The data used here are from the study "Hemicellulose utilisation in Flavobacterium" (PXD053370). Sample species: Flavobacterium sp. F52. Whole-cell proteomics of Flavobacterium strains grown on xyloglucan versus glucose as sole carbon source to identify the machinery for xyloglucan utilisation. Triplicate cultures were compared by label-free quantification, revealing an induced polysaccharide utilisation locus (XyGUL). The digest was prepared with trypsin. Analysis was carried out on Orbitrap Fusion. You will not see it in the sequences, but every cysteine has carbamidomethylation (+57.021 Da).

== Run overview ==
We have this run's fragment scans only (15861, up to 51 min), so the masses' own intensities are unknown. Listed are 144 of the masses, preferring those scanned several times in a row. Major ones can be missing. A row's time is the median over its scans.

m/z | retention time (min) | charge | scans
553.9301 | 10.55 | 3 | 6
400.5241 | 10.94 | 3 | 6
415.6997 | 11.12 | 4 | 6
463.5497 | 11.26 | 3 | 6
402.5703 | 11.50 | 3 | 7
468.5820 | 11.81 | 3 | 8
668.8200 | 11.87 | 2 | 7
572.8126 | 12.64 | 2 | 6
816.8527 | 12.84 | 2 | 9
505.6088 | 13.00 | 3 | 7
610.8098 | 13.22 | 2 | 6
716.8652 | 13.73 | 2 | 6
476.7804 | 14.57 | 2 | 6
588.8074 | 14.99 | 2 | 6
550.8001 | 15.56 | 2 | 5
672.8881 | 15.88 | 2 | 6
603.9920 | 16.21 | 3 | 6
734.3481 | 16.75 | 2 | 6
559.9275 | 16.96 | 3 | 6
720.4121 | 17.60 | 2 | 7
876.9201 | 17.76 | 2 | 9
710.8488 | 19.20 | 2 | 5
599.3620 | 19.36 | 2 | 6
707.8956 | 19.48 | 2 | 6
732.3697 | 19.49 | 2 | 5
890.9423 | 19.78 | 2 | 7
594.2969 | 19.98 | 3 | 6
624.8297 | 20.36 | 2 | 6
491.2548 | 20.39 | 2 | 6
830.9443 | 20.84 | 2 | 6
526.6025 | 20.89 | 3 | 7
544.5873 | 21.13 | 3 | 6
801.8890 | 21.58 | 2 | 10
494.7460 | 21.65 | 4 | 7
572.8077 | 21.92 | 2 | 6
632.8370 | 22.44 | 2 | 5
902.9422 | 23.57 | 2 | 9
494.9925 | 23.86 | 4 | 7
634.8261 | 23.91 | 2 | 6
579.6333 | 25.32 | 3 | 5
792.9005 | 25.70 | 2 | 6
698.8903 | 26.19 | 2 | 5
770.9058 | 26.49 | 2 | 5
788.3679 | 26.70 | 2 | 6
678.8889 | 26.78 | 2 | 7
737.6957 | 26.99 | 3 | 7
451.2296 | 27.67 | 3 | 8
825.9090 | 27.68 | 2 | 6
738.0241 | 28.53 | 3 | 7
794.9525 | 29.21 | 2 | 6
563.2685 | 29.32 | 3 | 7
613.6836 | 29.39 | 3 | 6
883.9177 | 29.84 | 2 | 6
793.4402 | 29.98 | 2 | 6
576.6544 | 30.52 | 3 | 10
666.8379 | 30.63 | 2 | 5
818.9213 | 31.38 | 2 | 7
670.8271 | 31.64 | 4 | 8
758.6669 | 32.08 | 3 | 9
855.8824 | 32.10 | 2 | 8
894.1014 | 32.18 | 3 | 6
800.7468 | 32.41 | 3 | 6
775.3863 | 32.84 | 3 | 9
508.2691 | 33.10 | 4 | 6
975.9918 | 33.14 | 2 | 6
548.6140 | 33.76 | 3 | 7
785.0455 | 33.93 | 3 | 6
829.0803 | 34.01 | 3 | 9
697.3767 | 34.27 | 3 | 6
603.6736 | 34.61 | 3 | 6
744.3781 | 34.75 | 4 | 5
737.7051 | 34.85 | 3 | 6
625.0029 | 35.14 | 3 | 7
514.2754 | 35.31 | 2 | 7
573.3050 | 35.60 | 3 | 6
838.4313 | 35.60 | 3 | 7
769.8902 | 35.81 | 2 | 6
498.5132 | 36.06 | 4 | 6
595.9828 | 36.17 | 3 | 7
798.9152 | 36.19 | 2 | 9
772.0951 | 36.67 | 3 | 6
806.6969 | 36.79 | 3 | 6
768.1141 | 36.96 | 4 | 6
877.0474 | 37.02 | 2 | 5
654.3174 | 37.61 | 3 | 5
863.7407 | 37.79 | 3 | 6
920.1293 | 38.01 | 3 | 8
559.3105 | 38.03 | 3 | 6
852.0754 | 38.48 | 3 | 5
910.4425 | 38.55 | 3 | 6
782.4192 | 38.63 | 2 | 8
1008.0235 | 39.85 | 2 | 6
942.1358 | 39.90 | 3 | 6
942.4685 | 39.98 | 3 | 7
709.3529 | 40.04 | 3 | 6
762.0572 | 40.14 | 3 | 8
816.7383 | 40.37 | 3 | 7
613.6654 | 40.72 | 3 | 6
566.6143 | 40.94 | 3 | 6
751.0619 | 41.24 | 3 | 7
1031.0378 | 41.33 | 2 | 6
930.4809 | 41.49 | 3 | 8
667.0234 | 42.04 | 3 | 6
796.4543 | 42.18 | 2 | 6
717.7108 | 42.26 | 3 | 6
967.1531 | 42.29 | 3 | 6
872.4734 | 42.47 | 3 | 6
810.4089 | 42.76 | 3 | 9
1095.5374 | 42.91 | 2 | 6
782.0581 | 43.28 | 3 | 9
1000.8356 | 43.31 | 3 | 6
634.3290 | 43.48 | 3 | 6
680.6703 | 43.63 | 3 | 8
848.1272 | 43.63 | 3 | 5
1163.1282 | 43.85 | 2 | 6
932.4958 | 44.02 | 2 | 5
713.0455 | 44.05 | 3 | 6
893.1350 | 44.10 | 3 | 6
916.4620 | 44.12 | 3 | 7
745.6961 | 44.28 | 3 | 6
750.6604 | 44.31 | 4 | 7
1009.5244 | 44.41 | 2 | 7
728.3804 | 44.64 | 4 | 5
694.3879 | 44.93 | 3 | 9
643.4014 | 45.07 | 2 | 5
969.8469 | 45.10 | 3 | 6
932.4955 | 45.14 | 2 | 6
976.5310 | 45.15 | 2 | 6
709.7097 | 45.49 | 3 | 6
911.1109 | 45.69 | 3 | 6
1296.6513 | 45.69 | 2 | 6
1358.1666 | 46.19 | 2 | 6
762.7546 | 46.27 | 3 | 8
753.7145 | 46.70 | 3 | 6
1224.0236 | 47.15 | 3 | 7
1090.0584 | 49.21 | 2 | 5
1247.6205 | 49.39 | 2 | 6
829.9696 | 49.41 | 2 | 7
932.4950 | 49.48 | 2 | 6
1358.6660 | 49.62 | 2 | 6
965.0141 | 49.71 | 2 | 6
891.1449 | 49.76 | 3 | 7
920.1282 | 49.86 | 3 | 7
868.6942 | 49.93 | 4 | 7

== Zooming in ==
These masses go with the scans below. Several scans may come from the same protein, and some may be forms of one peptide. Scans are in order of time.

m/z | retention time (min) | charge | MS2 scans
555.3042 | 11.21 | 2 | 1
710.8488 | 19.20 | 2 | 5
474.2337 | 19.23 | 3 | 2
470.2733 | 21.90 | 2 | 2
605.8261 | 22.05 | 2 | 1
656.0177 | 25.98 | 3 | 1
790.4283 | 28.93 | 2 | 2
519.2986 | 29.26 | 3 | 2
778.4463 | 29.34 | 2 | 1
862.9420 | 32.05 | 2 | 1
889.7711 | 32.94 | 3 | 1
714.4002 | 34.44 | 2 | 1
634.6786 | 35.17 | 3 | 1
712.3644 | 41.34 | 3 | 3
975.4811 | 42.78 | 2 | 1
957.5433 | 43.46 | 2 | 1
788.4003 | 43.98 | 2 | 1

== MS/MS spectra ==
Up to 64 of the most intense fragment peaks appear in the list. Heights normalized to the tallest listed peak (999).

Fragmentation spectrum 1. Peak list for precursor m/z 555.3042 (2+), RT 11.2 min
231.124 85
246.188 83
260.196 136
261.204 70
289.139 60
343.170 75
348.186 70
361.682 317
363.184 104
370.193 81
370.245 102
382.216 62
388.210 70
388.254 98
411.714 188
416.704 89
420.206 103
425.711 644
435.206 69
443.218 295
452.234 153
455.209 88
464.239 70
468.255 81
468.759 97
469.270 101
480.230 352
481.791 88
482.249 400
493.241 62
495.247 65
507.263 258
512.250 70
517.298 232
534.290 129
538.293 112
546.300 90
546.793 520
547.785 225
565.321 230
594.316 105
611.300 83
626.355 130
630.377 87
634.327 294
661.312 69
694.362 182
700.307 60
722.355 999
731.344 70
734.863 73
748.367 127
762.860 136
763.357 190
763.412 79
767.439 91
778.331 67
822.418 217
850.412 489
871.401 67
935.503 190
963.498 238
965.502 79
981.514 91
Call: GREHIEQLK
Confidence in the match: very strong, 99%
Matched peaks:
260.20: y2
343.17: b3
361.68: b6^2+
370.25: y3-H2O
388.25: y3
416.70: b7-H2O^2+
425.71: b7^2+
452.23: a4
480.23: b4
482.25: b8^2+
517.30: y4
546.30: parent-H2O^2+
546.79: parent-NH3^2+
630.38: y5
694.36: a6
722.36: b6
767.44: y6
822.42: a7
850.41: b7
935.50: a8
963.50: b8

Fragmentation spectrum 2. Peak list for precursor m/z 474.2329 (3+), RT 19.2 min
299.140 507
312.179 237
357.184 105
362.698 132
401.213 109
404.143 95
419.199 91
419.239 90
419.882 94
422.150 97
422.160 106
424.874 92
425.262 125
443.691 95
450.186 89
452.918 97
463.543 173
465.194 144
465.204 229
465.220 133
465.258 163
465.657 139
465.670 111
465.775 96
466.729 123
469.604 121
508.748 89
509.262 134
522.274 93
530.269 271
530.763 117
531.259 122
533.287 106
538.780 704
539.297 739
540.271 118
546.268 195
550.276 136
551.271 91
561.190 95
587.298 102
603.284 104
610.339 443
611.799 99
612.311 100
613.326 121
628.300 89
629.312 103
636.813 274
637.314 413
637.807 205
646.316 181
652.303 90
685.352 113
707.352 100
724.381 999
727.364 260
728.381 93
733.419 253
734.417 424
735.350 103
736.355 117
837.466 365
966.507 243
Call: YYQEINANIHR
Confidence in the match: very strong, 99%
Matched peaks:
299.14: a2
312.18: y2
362.70: y6^2+
419.24: y7^2+
419.88: y10^3+
425.26: y3
522.27: y4-NH3
538.78: y9-H2O^2+
539.30: y4
610.34: y5
629.31: y10^2+
707.35: y6-NH3
724.38: y6
837.47: y7
966.51: y8

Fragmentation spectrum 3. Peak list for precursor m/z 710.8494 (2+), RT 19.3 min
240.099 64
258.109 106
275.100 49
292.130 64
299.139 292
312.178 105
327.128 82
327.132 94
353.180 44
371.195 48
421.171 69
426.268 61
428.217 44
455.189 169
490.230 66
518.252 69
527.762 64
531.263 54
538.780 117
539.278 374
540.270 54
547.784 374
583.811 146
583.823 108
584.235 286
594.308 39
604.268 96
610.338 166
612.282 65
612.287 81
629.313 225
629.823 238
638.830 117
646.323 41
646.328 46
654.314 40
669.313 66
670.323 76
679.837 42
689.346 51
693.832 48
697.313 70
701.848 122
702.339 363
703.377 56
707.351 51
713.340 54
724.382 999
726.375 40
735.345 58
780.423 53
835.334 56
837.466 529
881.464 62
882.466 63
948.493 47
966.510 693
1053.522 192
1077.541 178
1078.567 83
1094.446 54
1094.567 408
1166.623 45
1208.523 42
Same neutral mass as scan 2, in a different charge state and at about the same time. Shared peaks include scan 2's y2, y5, y6, y7, y8 and y10^2+.
Call: YYQEINANIHR
Confidence in the match: very strong, 99%
Matched peaks:
240.10: internal-QE-H2O
258.11: internal-QE
292.13: internal-YQ
299.14: a2
312.18: y2
327.13: b2
421.17: internal-YQE
455.19: b3
538.78: y9-H2O^2+
539.28: y9-NH3^2+
547.78: y9^2+
584.24: b4
610.34: y5
629.31: y10^2+
697.31: b5
701.85: parent-H2O^2+
702.34: parent-NH3^2+
707.35: y6-NH3
724.38: y6
837.47: y7
948.49: y8-H2O
966.51: y8
1077.54: y9-NH3
1094.57: y9

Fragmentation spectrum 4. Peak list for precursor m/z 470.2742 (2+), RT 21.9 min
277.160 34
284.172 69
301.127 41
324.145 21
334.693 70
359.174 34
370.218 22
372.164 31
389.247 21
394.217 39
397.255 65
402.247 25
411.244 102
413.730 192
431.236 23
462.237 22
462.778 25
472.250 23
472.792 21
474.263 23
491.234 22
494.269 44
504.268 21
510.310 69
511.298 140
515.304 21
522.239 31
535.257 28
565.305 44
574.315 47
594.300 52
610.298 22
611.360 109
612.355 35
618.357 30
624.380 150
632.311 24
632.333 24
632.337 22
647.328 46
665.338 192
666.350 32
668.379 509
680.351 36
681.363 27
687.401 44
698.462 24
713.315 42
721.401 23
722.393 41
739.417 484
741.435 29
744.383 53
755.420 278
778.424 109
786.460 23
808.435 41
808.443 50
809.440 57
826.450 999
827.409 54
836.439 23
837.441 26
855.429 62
Call: IAMINIHK
Confidence in the match: very strong, 99%
Matched peaks:
284.17: y2
359.17: internal-MIN
397.26: y3
411.24: b4-H2O
413.73: y7^2+
494.27: y4-NH3
511.30: y4
624.38: y5
755.42: y6
809.44: y7-NH3
826.45: y7
Another precursor seems to contribute: YLAYHFK (2+), giving y3 431.24, y4 594.30, y5 665.34, y6 778.42

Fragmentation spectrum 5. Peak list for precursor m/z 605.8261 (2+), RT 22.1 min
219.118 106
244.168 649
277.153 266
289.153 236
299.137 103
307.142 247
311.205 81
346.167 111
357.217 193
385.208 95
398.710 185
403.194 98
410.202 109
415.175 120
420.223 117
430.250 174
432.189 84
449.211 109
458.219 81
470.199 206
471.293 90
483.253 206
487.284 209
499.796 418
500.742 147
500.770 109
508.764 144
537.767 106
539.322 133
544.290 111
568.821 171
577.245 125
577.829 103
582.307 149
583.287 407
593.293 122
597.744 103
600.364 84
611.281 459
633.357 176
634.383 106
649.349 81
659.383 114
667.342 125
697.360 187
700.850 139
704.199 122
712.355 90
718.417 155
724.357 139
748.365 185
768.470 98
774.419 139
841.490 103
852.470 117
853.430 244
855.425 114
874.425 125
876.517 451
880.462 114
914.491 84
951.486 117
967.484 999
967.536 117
Call: GGGYYLIKDPK
Confidence in the match: very strong, 99%
Matched peaks:
244.17: y2
430.25: y7-NH3^2+
487.28: y4
583.29: a6
600.36: y5
611.28: b6
724.36: b7
852.47: b8
876.52: y7
967.48: b9

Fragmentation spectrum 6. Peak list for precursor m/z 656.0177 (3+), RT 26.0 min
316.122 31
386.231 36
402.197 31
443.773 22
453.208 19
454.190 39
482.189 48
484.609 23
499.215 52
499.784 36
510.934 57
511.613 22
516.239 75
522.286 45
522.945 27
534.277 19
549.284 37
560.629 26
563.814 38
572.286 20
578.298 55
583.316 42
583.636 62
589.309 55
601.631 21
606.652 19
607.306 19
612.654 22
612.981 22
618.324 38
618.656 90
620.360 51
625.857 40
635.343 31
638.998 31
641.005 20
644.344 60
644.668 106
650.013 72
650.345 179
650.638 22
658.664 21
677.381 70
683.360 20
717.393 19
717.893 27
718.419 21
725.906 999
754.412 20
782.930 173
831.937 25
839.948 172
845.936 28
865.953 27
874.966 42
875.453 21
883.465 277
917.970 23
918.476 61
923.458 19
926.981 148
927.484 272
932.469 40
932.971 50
Call: LSSNNPNLQNIPIRTER
Confidence in the match: very strong, 99%
Matched peaks:
316.12: internal-SNN
402.20: b4
499.22: b5-NH3
499.78: y8^2+
516.24: b5
563.81: y9^2+
589.31: y15^3+
618.32: y16^3+
620.36: y10^2+
650.01: parent-H2O^3+
650.35: parent-NH3^3+
677.38: y11^2+
717.39: y12-NH3^2+
717.89: y12-NH3^2+ 13C
725.91: y12^2+
754.41: y6-NH3
782.93: y13^2+
839.95: y14^2+
883.47: y15^2+
917.97: y16-H2O^2+
918.48: y16-NH3^2+
926.98: y16^2+
927.48: y16^2+ 13C

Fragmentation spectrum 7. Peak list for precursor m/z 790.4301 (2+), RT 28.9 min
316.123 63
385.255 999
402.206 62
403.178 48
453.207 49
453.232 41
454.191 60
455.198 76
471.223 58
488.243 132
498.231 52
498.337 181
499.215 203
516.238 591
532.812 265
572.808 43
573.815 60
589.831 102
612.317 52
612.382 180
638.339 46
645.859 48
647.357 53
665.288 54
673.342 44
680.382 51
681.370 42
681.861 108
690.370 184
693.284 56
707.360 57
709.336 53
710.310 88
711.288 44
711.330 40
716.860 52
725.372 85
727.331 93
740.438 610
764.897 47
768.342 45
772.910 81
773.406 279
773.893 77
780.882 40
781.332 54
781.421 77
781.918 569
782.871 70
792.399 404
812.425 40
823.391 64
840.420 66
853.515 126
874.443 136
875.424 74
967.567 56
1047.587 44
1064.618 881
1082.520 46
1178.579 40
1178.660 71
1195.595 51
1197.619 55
Relative to scan 6, the neutral mass is about 386.19 Da lighter. Recurring here: that scan's b5. Moved by the same mass, divided by the ion's charge: scan 6's y12^2+ to 532.81 (y9^2+ here), y13^2+ to 589.83 (y10^2+ here), y15^2+ to 690.37 (y12^2+ here).
Call: LSSNNPNLQNIPIR
Confidence in the match: very strong, 99%
Matched peaks:
316.12: internal-SNN
385.26: y3
488.24: a5
498.23: b5-H2O
498.34: y4
499.22: b5-NH3
516.24: b5
532.81: y9^2+
589.83: y10^2+
612.38: y5
638.34: y11-NH3^2+
681.37: y12-H2O^2+
681.86: y12-NH3^2+
690.37: y12^2+
709.34: b7-H2O
710.31: b7-NH3
725.37: y13-NH3^2+
727.33: b7
740.44: y6
781.42: parent-H2O^2+
781.92: parent-NH3^2+
812.43: a8
823.39: b8-NH3
840.42: b8
853.52: y7
967.57: y8
1047.59: y9-NH3
1064.62: y9
1082.52: b10
1178.58: b11-NH3
1178.66: y10
1195.60: b11

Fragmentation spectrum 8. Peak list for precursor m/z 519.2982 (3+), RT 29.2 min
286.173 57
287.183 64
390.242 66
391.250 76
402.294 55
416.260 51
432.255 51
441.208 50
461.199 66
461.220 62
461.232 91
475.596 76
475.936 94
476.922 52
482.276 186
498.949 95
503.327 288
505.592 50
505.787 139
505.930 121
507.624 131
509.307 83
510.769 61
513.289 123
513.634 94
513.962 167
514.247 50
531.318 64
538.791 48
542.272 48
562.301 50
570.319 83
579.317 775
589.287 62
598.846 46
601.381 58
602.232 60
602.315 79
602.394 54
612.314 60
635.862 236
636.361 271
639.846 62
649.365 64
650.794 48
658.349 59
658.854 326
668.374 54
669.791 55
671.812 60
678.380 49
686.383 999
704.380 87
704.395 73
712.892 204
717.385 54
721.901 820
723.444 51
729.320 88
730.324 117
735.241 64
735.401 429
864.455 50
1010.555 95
Call: IATLFFKPEAYKK
Confidence in the match: very strong, 99%
Matched peaks:
286.17: b3
432.26: y7^2+
461.20: internal-PEAY
505.79: y8^2+
509.31: y4
513.29: parent-H2O^3+
570.32: y9-H2O^2+
579.32: y9^2+
635.86: y10^2+
636.36: y10^2+ 13C
686.38: y11^2+
712.89: y12-H2O^2+
717.39: y6-H2O
721.90: y12^2+
735.40: y6
1010.56: y8

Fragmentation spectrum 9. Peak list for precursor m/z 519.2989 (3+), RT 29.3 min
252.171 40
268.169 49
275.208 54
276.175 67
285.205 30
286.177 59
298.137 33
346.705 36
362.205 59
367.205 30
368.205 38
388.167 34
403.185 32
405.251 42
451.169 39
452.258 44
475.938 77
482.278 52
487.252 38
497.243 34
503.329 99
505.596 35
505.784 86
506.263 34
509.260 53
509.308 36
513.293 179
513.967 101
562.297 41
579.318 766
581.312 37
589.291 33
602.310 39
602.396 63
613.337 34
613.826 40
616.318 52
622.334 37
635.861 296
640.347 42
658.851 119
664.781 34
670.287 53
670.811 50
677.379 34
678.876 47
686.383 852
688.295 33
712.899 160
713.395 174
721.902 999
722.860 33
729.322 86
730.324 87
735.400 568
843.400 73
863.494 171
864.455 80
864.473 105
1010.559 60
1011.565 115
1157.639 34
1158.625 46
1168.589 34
Same precursor as scan 8 and at about the same time. Recurring here: that scan's y4, y6, y8, y8^2+, y9^2+, y10^2+, y11^2+ and y12^2+.
Call: IATLFFKPEAYKK
Confidence in the match: very strong, 99%
Matched peaks:
275.21: y2
286.18: b3
298.14: internal-PEA
362.21: internal-TLF
368.21: y6^2+
505.78: y8^2+
509.31: y4
513.29: parent-H2O^3+
579.32: y9^2+
589.29: internal-PEAYK
635.86: y10^2+
677.38: y11-H2O^2+
686.38: y11^2+
712.90: y12-H2O^2+
713.40: y12-NH3^2+
721.90: y12^2+
735.40: y6
863.49: y7
1010.56: y8
1157.64: y9

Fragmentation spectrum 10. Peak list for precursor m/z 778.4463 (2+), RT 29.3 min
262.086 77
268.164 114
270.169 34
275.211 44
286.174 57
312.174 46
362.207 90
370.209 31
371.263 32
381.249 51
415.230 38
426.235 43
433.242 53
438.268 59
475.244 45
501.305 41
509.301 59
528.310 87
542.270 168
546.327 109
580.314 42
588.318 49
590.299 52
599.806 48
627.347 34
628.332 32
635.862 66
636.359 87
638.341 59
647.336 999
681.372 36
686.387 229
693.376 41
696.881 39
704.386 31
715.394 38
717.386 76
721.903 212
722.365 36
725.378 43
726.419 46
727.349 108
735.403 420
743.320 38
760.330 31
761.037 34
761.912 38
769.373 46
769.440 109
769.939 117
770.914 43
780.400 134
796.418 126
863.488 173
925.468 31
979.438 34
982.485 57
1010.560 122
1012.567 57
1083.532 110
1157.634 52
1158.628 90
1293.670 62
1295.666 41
Same neutral mass as scan 9, in a different charge state and at about the same time. Shared peaks include scan 9's y4, y6, y7, y8, y9, y10^2+, y11^2+ and y12^2+.
Call: IATLFFKPEAYKK
Confidence in the match: very strong, 99%
Matched peaks:
268.16: b3-H2O
275.21: y2
286.17: b3
362.21: internal-TLF
381.25: b4-H2O
426.24: internal-KPEA
433.24: internal-ATLF
438.27: y3
509.30: y4
528.31: b5-H2O
546.33: b5
627.35: y10-NH3^2+
635.86: y10^2+
636.36: y10^2+ 13C
638.34: y5
686.39: y11^2+
696.88: b12-NH3^2+
717.39: y6-H2O
721.90: y12^2+
735.40: y6
769.44: parent-H2O^2+
769.94: parent-NH3^2+
863.49: y7
1010.56: y8
1157.63: y9

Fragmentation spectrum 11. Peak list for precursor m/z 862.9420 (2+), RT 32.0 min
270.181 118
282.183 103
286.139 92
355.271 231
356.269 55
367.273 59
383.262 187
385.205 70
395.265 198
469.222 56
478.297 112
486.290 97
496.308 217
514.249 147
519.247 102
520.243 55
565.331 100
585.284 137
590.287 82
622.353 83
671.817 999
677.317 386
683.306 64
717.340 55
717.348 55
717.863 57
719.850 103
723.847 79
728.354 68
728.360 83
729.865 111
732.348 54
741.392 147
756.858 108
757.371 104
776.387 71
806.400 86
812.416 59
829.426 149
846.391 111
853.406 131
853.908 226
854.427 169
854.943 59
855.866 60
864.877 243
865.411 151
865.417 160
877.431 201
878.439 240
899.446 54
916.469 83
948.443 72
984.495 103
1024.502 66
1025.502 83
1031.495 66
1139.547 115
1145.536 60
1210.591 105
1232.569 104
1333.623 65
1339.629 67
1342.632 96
Call: LVGLPTCPQDASPEIK
Confidence in the match: strong, 90%
Matched peaks:
270.18: b3
355.27: a4
383.26: b4
486.29: y4
671.82: y12^2+
719.85: y13-NH3^2+
728.36: y13^2+
741.39: b7
756.86: y14^2+
806.40: y15^2+
854.43: parent-NH3^2+
984.50: y9
1342.63: y12

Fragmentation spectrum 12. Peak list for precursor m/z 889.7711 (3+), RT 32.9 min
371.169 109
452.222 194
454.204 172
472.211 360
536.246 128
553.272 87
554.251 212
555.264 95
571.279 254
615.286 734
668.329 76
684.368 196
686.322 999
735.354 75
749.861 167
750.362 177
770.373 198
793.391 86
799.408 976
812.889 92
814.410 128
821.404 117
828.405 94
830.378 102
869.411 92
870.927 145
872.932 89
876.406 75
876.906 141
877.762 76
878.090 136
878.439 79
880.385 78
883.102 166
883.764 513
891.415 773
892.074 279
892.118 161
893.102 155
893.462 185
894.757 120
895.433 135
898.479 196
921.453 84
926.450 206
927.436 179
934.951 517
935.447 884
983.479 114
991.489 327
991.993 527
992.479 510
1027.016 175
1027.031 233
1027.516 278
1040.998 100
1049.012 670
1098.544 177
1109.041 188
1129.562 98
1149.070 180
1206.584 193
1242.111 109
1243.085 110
Call: ANANTVINENKPSDATEVLAYYNR
Confidence in the match: very strong, 99%
Matched peaks:
371.17: b4
452.22: y3
454.20: b5-H2O
472.21: b5
553.27: b6-H2O
554.25: b6-NH3
571.28: b6
615.29: y4
668.33: b13-H2O^2+
684.37: b7
686.32: y5
749.86: y13^2+
750.36: y13^2+ 13C
770.37: b15^2+
799.41: y6
870.93: y15^2+
876.41: b17-H2O^2+
876.91: b17-NH3^2+
883.76: parent-H2O^3+
898.48: y7
926.45: b18-NH3^2+
927.44: b9
934.95: b18^2+
935.45: y16^2+
983.48: y17-H2O^2+
991.49: b19^2+
991.99: b19^2+ 13C
992.48: y17^2+
1027.02: b20^2+
1027.52: y8
1049.01: y18^2+
1098.54: y19^2+
1149.07: y20^2+

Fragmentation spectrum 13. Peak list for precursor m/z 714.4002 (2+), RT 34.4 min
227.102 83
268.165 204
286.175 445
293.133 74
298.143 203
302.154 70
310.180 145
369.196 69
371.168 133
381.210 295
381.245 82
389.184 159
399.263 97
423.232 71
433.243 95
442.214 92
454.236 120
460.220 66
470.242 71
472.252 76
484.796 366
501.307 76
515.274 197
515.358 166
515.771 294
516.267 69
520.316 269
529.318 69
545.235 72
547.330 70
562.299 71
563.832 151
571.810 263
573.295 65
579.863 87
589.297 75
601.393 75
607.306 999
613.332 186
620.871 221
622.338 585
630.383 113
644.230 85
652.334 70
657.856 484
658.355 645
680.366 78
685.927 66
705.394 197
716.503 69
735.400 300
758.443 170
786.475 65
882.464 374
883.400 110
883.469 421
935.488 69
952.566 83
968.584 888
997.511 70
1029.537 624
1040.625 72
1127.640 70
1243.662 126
Against scan 8, the neutral mass is about 128.09 Da lighter. The peaks in common include that scan's b3. Moved by the same mass, divided by the ion's charge: scan 8's y4 to 381.21 (y3 here), y6 to 607.31 (y5 here), y8 to 882.46 (y7 here), y9^2+ to 515.27 (y8^2+ here), y10^2+ to 571.81 (y9^2+ here).
Call: IATLFFKPEAYK
Confidence in the match: very strong, 99%
Matched peaks:
227.10: internal-PE
268.17: b3-H2O
286.18: b3
310.18: y2
381.21: y3
381.25: b4-H2O
399.26: b4
433.24: internal-ATLF
515.27: y8^2+
571.81: y9^2+
589.30: y5-H2O
607.31: y5
613.33: y10-H2O^2+
622.34: y10^2+
657.86: y11^2+
658.36: y11^2+ 13C
705.39: parent-H2O^2+
735.40: y6
882.46: y7
883.47: y7 13C
1029.54: y8
1243.66: y10

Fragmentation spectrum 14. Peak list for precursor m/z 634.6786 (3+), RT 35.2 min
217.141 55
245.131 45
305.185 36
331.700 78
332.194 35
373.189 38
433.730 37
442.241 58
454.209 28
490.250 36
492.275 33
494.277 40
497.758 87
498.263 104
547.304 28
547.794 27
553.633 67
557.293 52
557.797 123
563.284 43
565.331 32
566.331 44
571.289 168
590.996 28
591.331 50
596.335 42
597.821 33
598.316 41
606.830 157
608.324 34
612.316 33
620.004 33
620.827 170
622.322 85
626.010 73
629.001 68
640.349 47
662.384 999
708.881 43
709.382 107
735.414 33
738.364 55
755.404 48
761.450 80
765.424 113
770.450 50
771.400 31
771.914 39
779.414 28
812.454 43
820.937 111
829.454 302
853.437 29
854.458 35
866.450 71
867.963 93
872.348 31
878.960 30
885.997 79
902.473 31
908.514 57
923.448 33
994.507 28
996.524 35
Call: MIQLHDKQFVPFISAK
Confidence in the match: very strong, 99%
Matched peaks:
245.13: b2
305.19: y3
331.70: y6^2+
373.19: b3
433.73: b7^2+
497.76: b8^2+
498.26: b8^2+ 13C
565.33: y5
571.29: b9^2+
591.00: y15^3+
591.33: y15^3+ 13C
612.32: b10-NH3^2+
620.83: b10^2+
629.00: parent-NH3^3+
640.35: y11^2+
662.38: y6
708.88: y12^2+
738.36: b6
761.45: y7
765.42: y13^2+
820.94: y14-NH3^2+
829.45: y14^2+
866.45: b7
886.00: y15^2+
908.51: y8
994.51: b8

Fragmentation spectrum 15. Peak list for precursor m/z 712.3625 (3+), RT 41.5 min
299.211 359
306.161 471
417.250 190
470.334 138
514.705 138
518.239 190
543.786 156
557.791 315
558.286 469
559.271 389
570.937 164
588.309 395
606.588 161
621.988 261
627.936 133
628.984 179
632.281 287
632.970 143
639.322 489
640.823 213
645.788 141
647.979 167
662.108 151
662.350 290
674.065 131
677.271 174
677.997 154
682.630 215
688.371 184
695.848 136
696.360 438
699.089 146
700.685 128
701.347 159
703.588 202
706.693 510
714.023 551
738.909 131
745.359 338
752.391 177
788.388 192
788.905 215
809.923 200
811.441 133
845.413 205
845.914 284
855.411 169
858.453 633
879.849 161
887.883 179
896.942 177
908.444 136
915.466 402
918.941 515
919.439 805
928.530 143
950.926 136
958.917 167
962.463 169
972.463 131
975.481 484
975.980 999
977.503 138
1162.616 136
Call: GKLFDTMIAHYLINPDMR
Confidence in the match: very strong, 99%
Matched peaks:
299.21: b3
306.16: y2
518.24: y4
557.79: b10^2+
632.28: y5
639.32: b11^2+
662.35: b6
706.69: parent-NH3^3+
745.36: y6
752.39: b13^2+
845.41: y14^2+
845.91: y14^2+ 13C
858.45: y7
915.47: b16^2+
918.94: y15^2+
919.44: y15^2+ 13C
972.46: b17-NH3^2+
975.48: y16^2+
975.98: y16^2+ 13C
977.50: b9

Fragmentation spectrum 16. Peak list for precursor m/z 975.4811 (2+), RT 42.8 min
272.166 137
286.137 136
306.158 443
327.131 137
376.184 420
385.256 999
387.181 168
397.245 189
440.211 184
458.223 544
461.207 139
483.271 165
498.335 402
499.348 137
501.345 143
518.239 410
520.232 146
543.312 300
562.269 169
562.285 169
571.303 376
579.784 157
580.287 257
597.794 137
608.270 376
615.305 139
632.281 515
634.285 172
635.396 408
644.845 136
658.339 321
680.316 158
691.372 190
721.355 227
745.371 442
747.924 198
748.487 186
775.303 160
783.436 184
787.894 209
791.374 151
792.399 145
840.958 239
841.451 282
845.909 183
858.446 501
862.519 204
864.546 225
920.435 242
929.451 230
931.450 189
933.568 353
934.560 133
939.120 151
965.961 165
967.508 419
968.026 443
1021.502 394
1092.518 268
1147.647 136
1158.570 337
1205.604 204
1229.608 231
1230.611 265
Against scan 15, the neutral mass is about 185.12 Da lighter. The peaks in common include that scan's y2, y4, y5, y6 and y7. Moved by the same mass: scan 15's b9 to 792.40 (b7 here).
Call: LFDTMIAHYLINPDMR
Confidence in the match: very strong, 99%
Matched peaks:
306.16: y2
327.13: internal-NPD
376.18: b3
440.21: internal-INPD
461.21: internal-DTMI
518.24: y4
579.78: y9^2+
608.27: b5
615.31: y10^2+
632.28: y5
721.36: b6
745.37: y6
787.89: y13^2+
792.40: b7
858.45: y7
929.45: b8
1021.50: y8
1092.52: b9
1158.57: y9
1205.60: b10
1229.61: y10
1230.61: y10 13C

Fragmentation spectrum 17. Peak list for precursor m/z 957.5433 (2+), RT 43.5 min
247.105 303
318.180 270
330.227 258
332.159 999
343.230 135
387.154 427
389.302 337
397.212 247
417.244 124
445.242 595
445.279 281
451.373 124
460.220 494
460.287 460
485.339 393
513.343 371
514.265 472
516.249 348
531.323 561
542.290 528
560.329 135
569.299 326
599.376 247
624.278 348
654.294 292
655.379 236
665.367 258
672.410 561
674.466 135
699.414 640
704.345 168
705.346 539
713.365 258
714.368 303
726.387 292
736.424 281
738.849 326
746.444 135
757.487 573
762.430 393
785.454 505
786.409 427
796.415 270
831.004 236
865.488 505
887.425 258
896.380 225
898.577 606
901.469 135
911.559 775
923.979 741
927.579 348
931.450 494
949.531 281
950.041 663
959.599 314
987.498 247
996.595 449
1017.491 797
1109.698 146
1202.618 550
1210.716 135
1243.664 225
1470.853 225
Call: SPFIMQTLANVLNKPIK
Confidence in the match: very strong, 98%
Matched peaks:
332.16: b3
417.24: a4
445.24: b4
485.34: y4
599.38: y5
704.35: b6
865.49: y15^2+
996.60: y9
1109.70: y10
1202.62: b11

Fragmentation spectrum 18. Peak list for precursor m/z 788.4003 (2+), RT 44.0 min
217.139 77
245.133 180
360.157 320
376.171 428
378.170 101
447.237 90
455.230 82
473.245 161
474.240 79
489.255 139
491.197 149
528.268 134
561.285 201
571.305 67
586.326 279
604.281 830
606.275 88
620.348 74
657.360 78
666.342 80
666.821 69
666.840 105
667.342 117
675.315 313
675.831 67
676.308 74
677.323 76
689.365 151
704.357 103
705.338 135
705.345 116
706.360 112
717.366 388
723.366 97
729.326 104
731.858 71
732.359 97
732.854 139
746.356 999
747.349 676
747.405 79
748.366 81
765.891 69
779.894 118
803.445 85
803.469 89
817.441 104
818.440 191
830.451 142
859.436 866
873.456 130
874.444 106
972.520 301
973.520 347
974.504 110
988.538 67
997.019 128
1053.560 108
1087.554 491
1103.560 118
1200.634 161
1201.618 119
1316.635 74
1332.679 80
Call: LMMLDILANNNWK
Confidence in the match: very strong, 99%
Matched peaks:
217.14: a2
245.13: b2
360.16: internal-MLD
376.17: b3
447.24: y3
473.25: internal-MLDI
489.26: b4
491.20: internal-MMLD
561.29: y4
604.28: b5
666.34: y11^2+
666.84: y11^2+ 13C
667.34: y11^2+ 13C2
675.32: y5
717.37: b6
729.33: y6-NH3
731.86: y12^2+
732.36: y12^2+ 13C
746.36: y6
779.89: parent-NH3^2+
830.45: b7
859.44: y7
972.52: y8
973.52: y8 13C
1087.55: y9
1200.63: y10

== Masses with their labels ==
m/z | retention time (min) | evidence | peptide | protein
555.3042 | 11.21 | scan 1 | GREHIEQLK | -
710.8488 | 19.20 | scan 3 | YYQEINANIHR | -
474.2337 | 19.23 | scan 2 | YYQEINANIHR | -
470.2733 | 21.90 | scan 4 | IAMINIHK | polA
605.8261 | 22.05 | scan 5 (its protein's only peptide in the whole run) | GGGYYLIKDPK | BadM/Rrf2 family transcriptional regulator (A0A1G5AVK0) (rests on one peptide)
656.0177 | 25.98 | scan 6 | LSSNNPNLQNIPIRTER | polA
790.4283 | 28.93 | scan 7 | LSSNNPNLQNIPIR | polA
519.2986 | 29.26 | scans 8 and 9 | IATLFFKPEAYKK | Hypoxanthine phosphoribosyltransferase (A0A444VWI0)
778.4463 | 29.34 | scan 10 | IATLFFKPEAYKK | Hypoxanthine phosphoribosyltransferase (A0A444VWI0)
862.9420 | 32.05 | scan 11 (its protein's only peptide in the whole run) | LVGLPTCPQDASPEIK | HAD-IIIA family hydrolase (A0AA94F0C2) (rests on one peptide)
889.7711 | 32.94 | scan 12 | ANANTVINENKPSDATEVLAYYNR | DUF2723 domain-containing protein (A0ABY0L557)
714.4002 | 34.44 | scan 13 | IATLFFKPEAYK | Hypoxanthine phosphoribosyltransferase (A0A444VWI0)
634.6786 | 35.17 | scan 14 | MIQLHDKQFVPFISAK | Hypoxanthine phosphoribosyltransferase (A0A444VWI0)
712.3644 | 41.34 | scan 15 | GKLFDTMIAHYLINPDMR | polA
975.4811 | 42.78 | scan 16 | LFDTMIAHYLINPDMR | polA
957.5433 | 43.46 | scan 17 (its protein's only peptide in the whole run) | SPFIMQTLANVLNKPIK | Ribulokinase (A0ABY0LA05) (rests on one peptide)
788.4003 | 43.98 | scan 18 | LMMLDILANNNWK | DUF2723 domain-containing protein (A0ABY0L557)

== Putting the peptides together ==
- Scans 4, 6, 7, 15 and 16: 5 peptides of DNA polymerase I (polA, A0AAC9CZX7, Flavobacterium anhuiense). These scans cover residues 452-469, 685-701 and 875-882 of its 945 residues.
- Scans 8, 9, 10, 13 and 14: 3 peptides of Hypoxanthine phosphoribosyltransferase (NU08_3144, A0A444VWI0, Flavobacterium anhuiense). These scans cover residues 1-16 and 126-138 of its 176 residues.
- Scans 12 and 18: 2 peptides of DUF2723 domain-containing protein (SAMN02927916_0297, A0ABY0L557, Flavobacterium anhuiense). These scans cover residues 314-337 and 860-872 of its 1092 residues.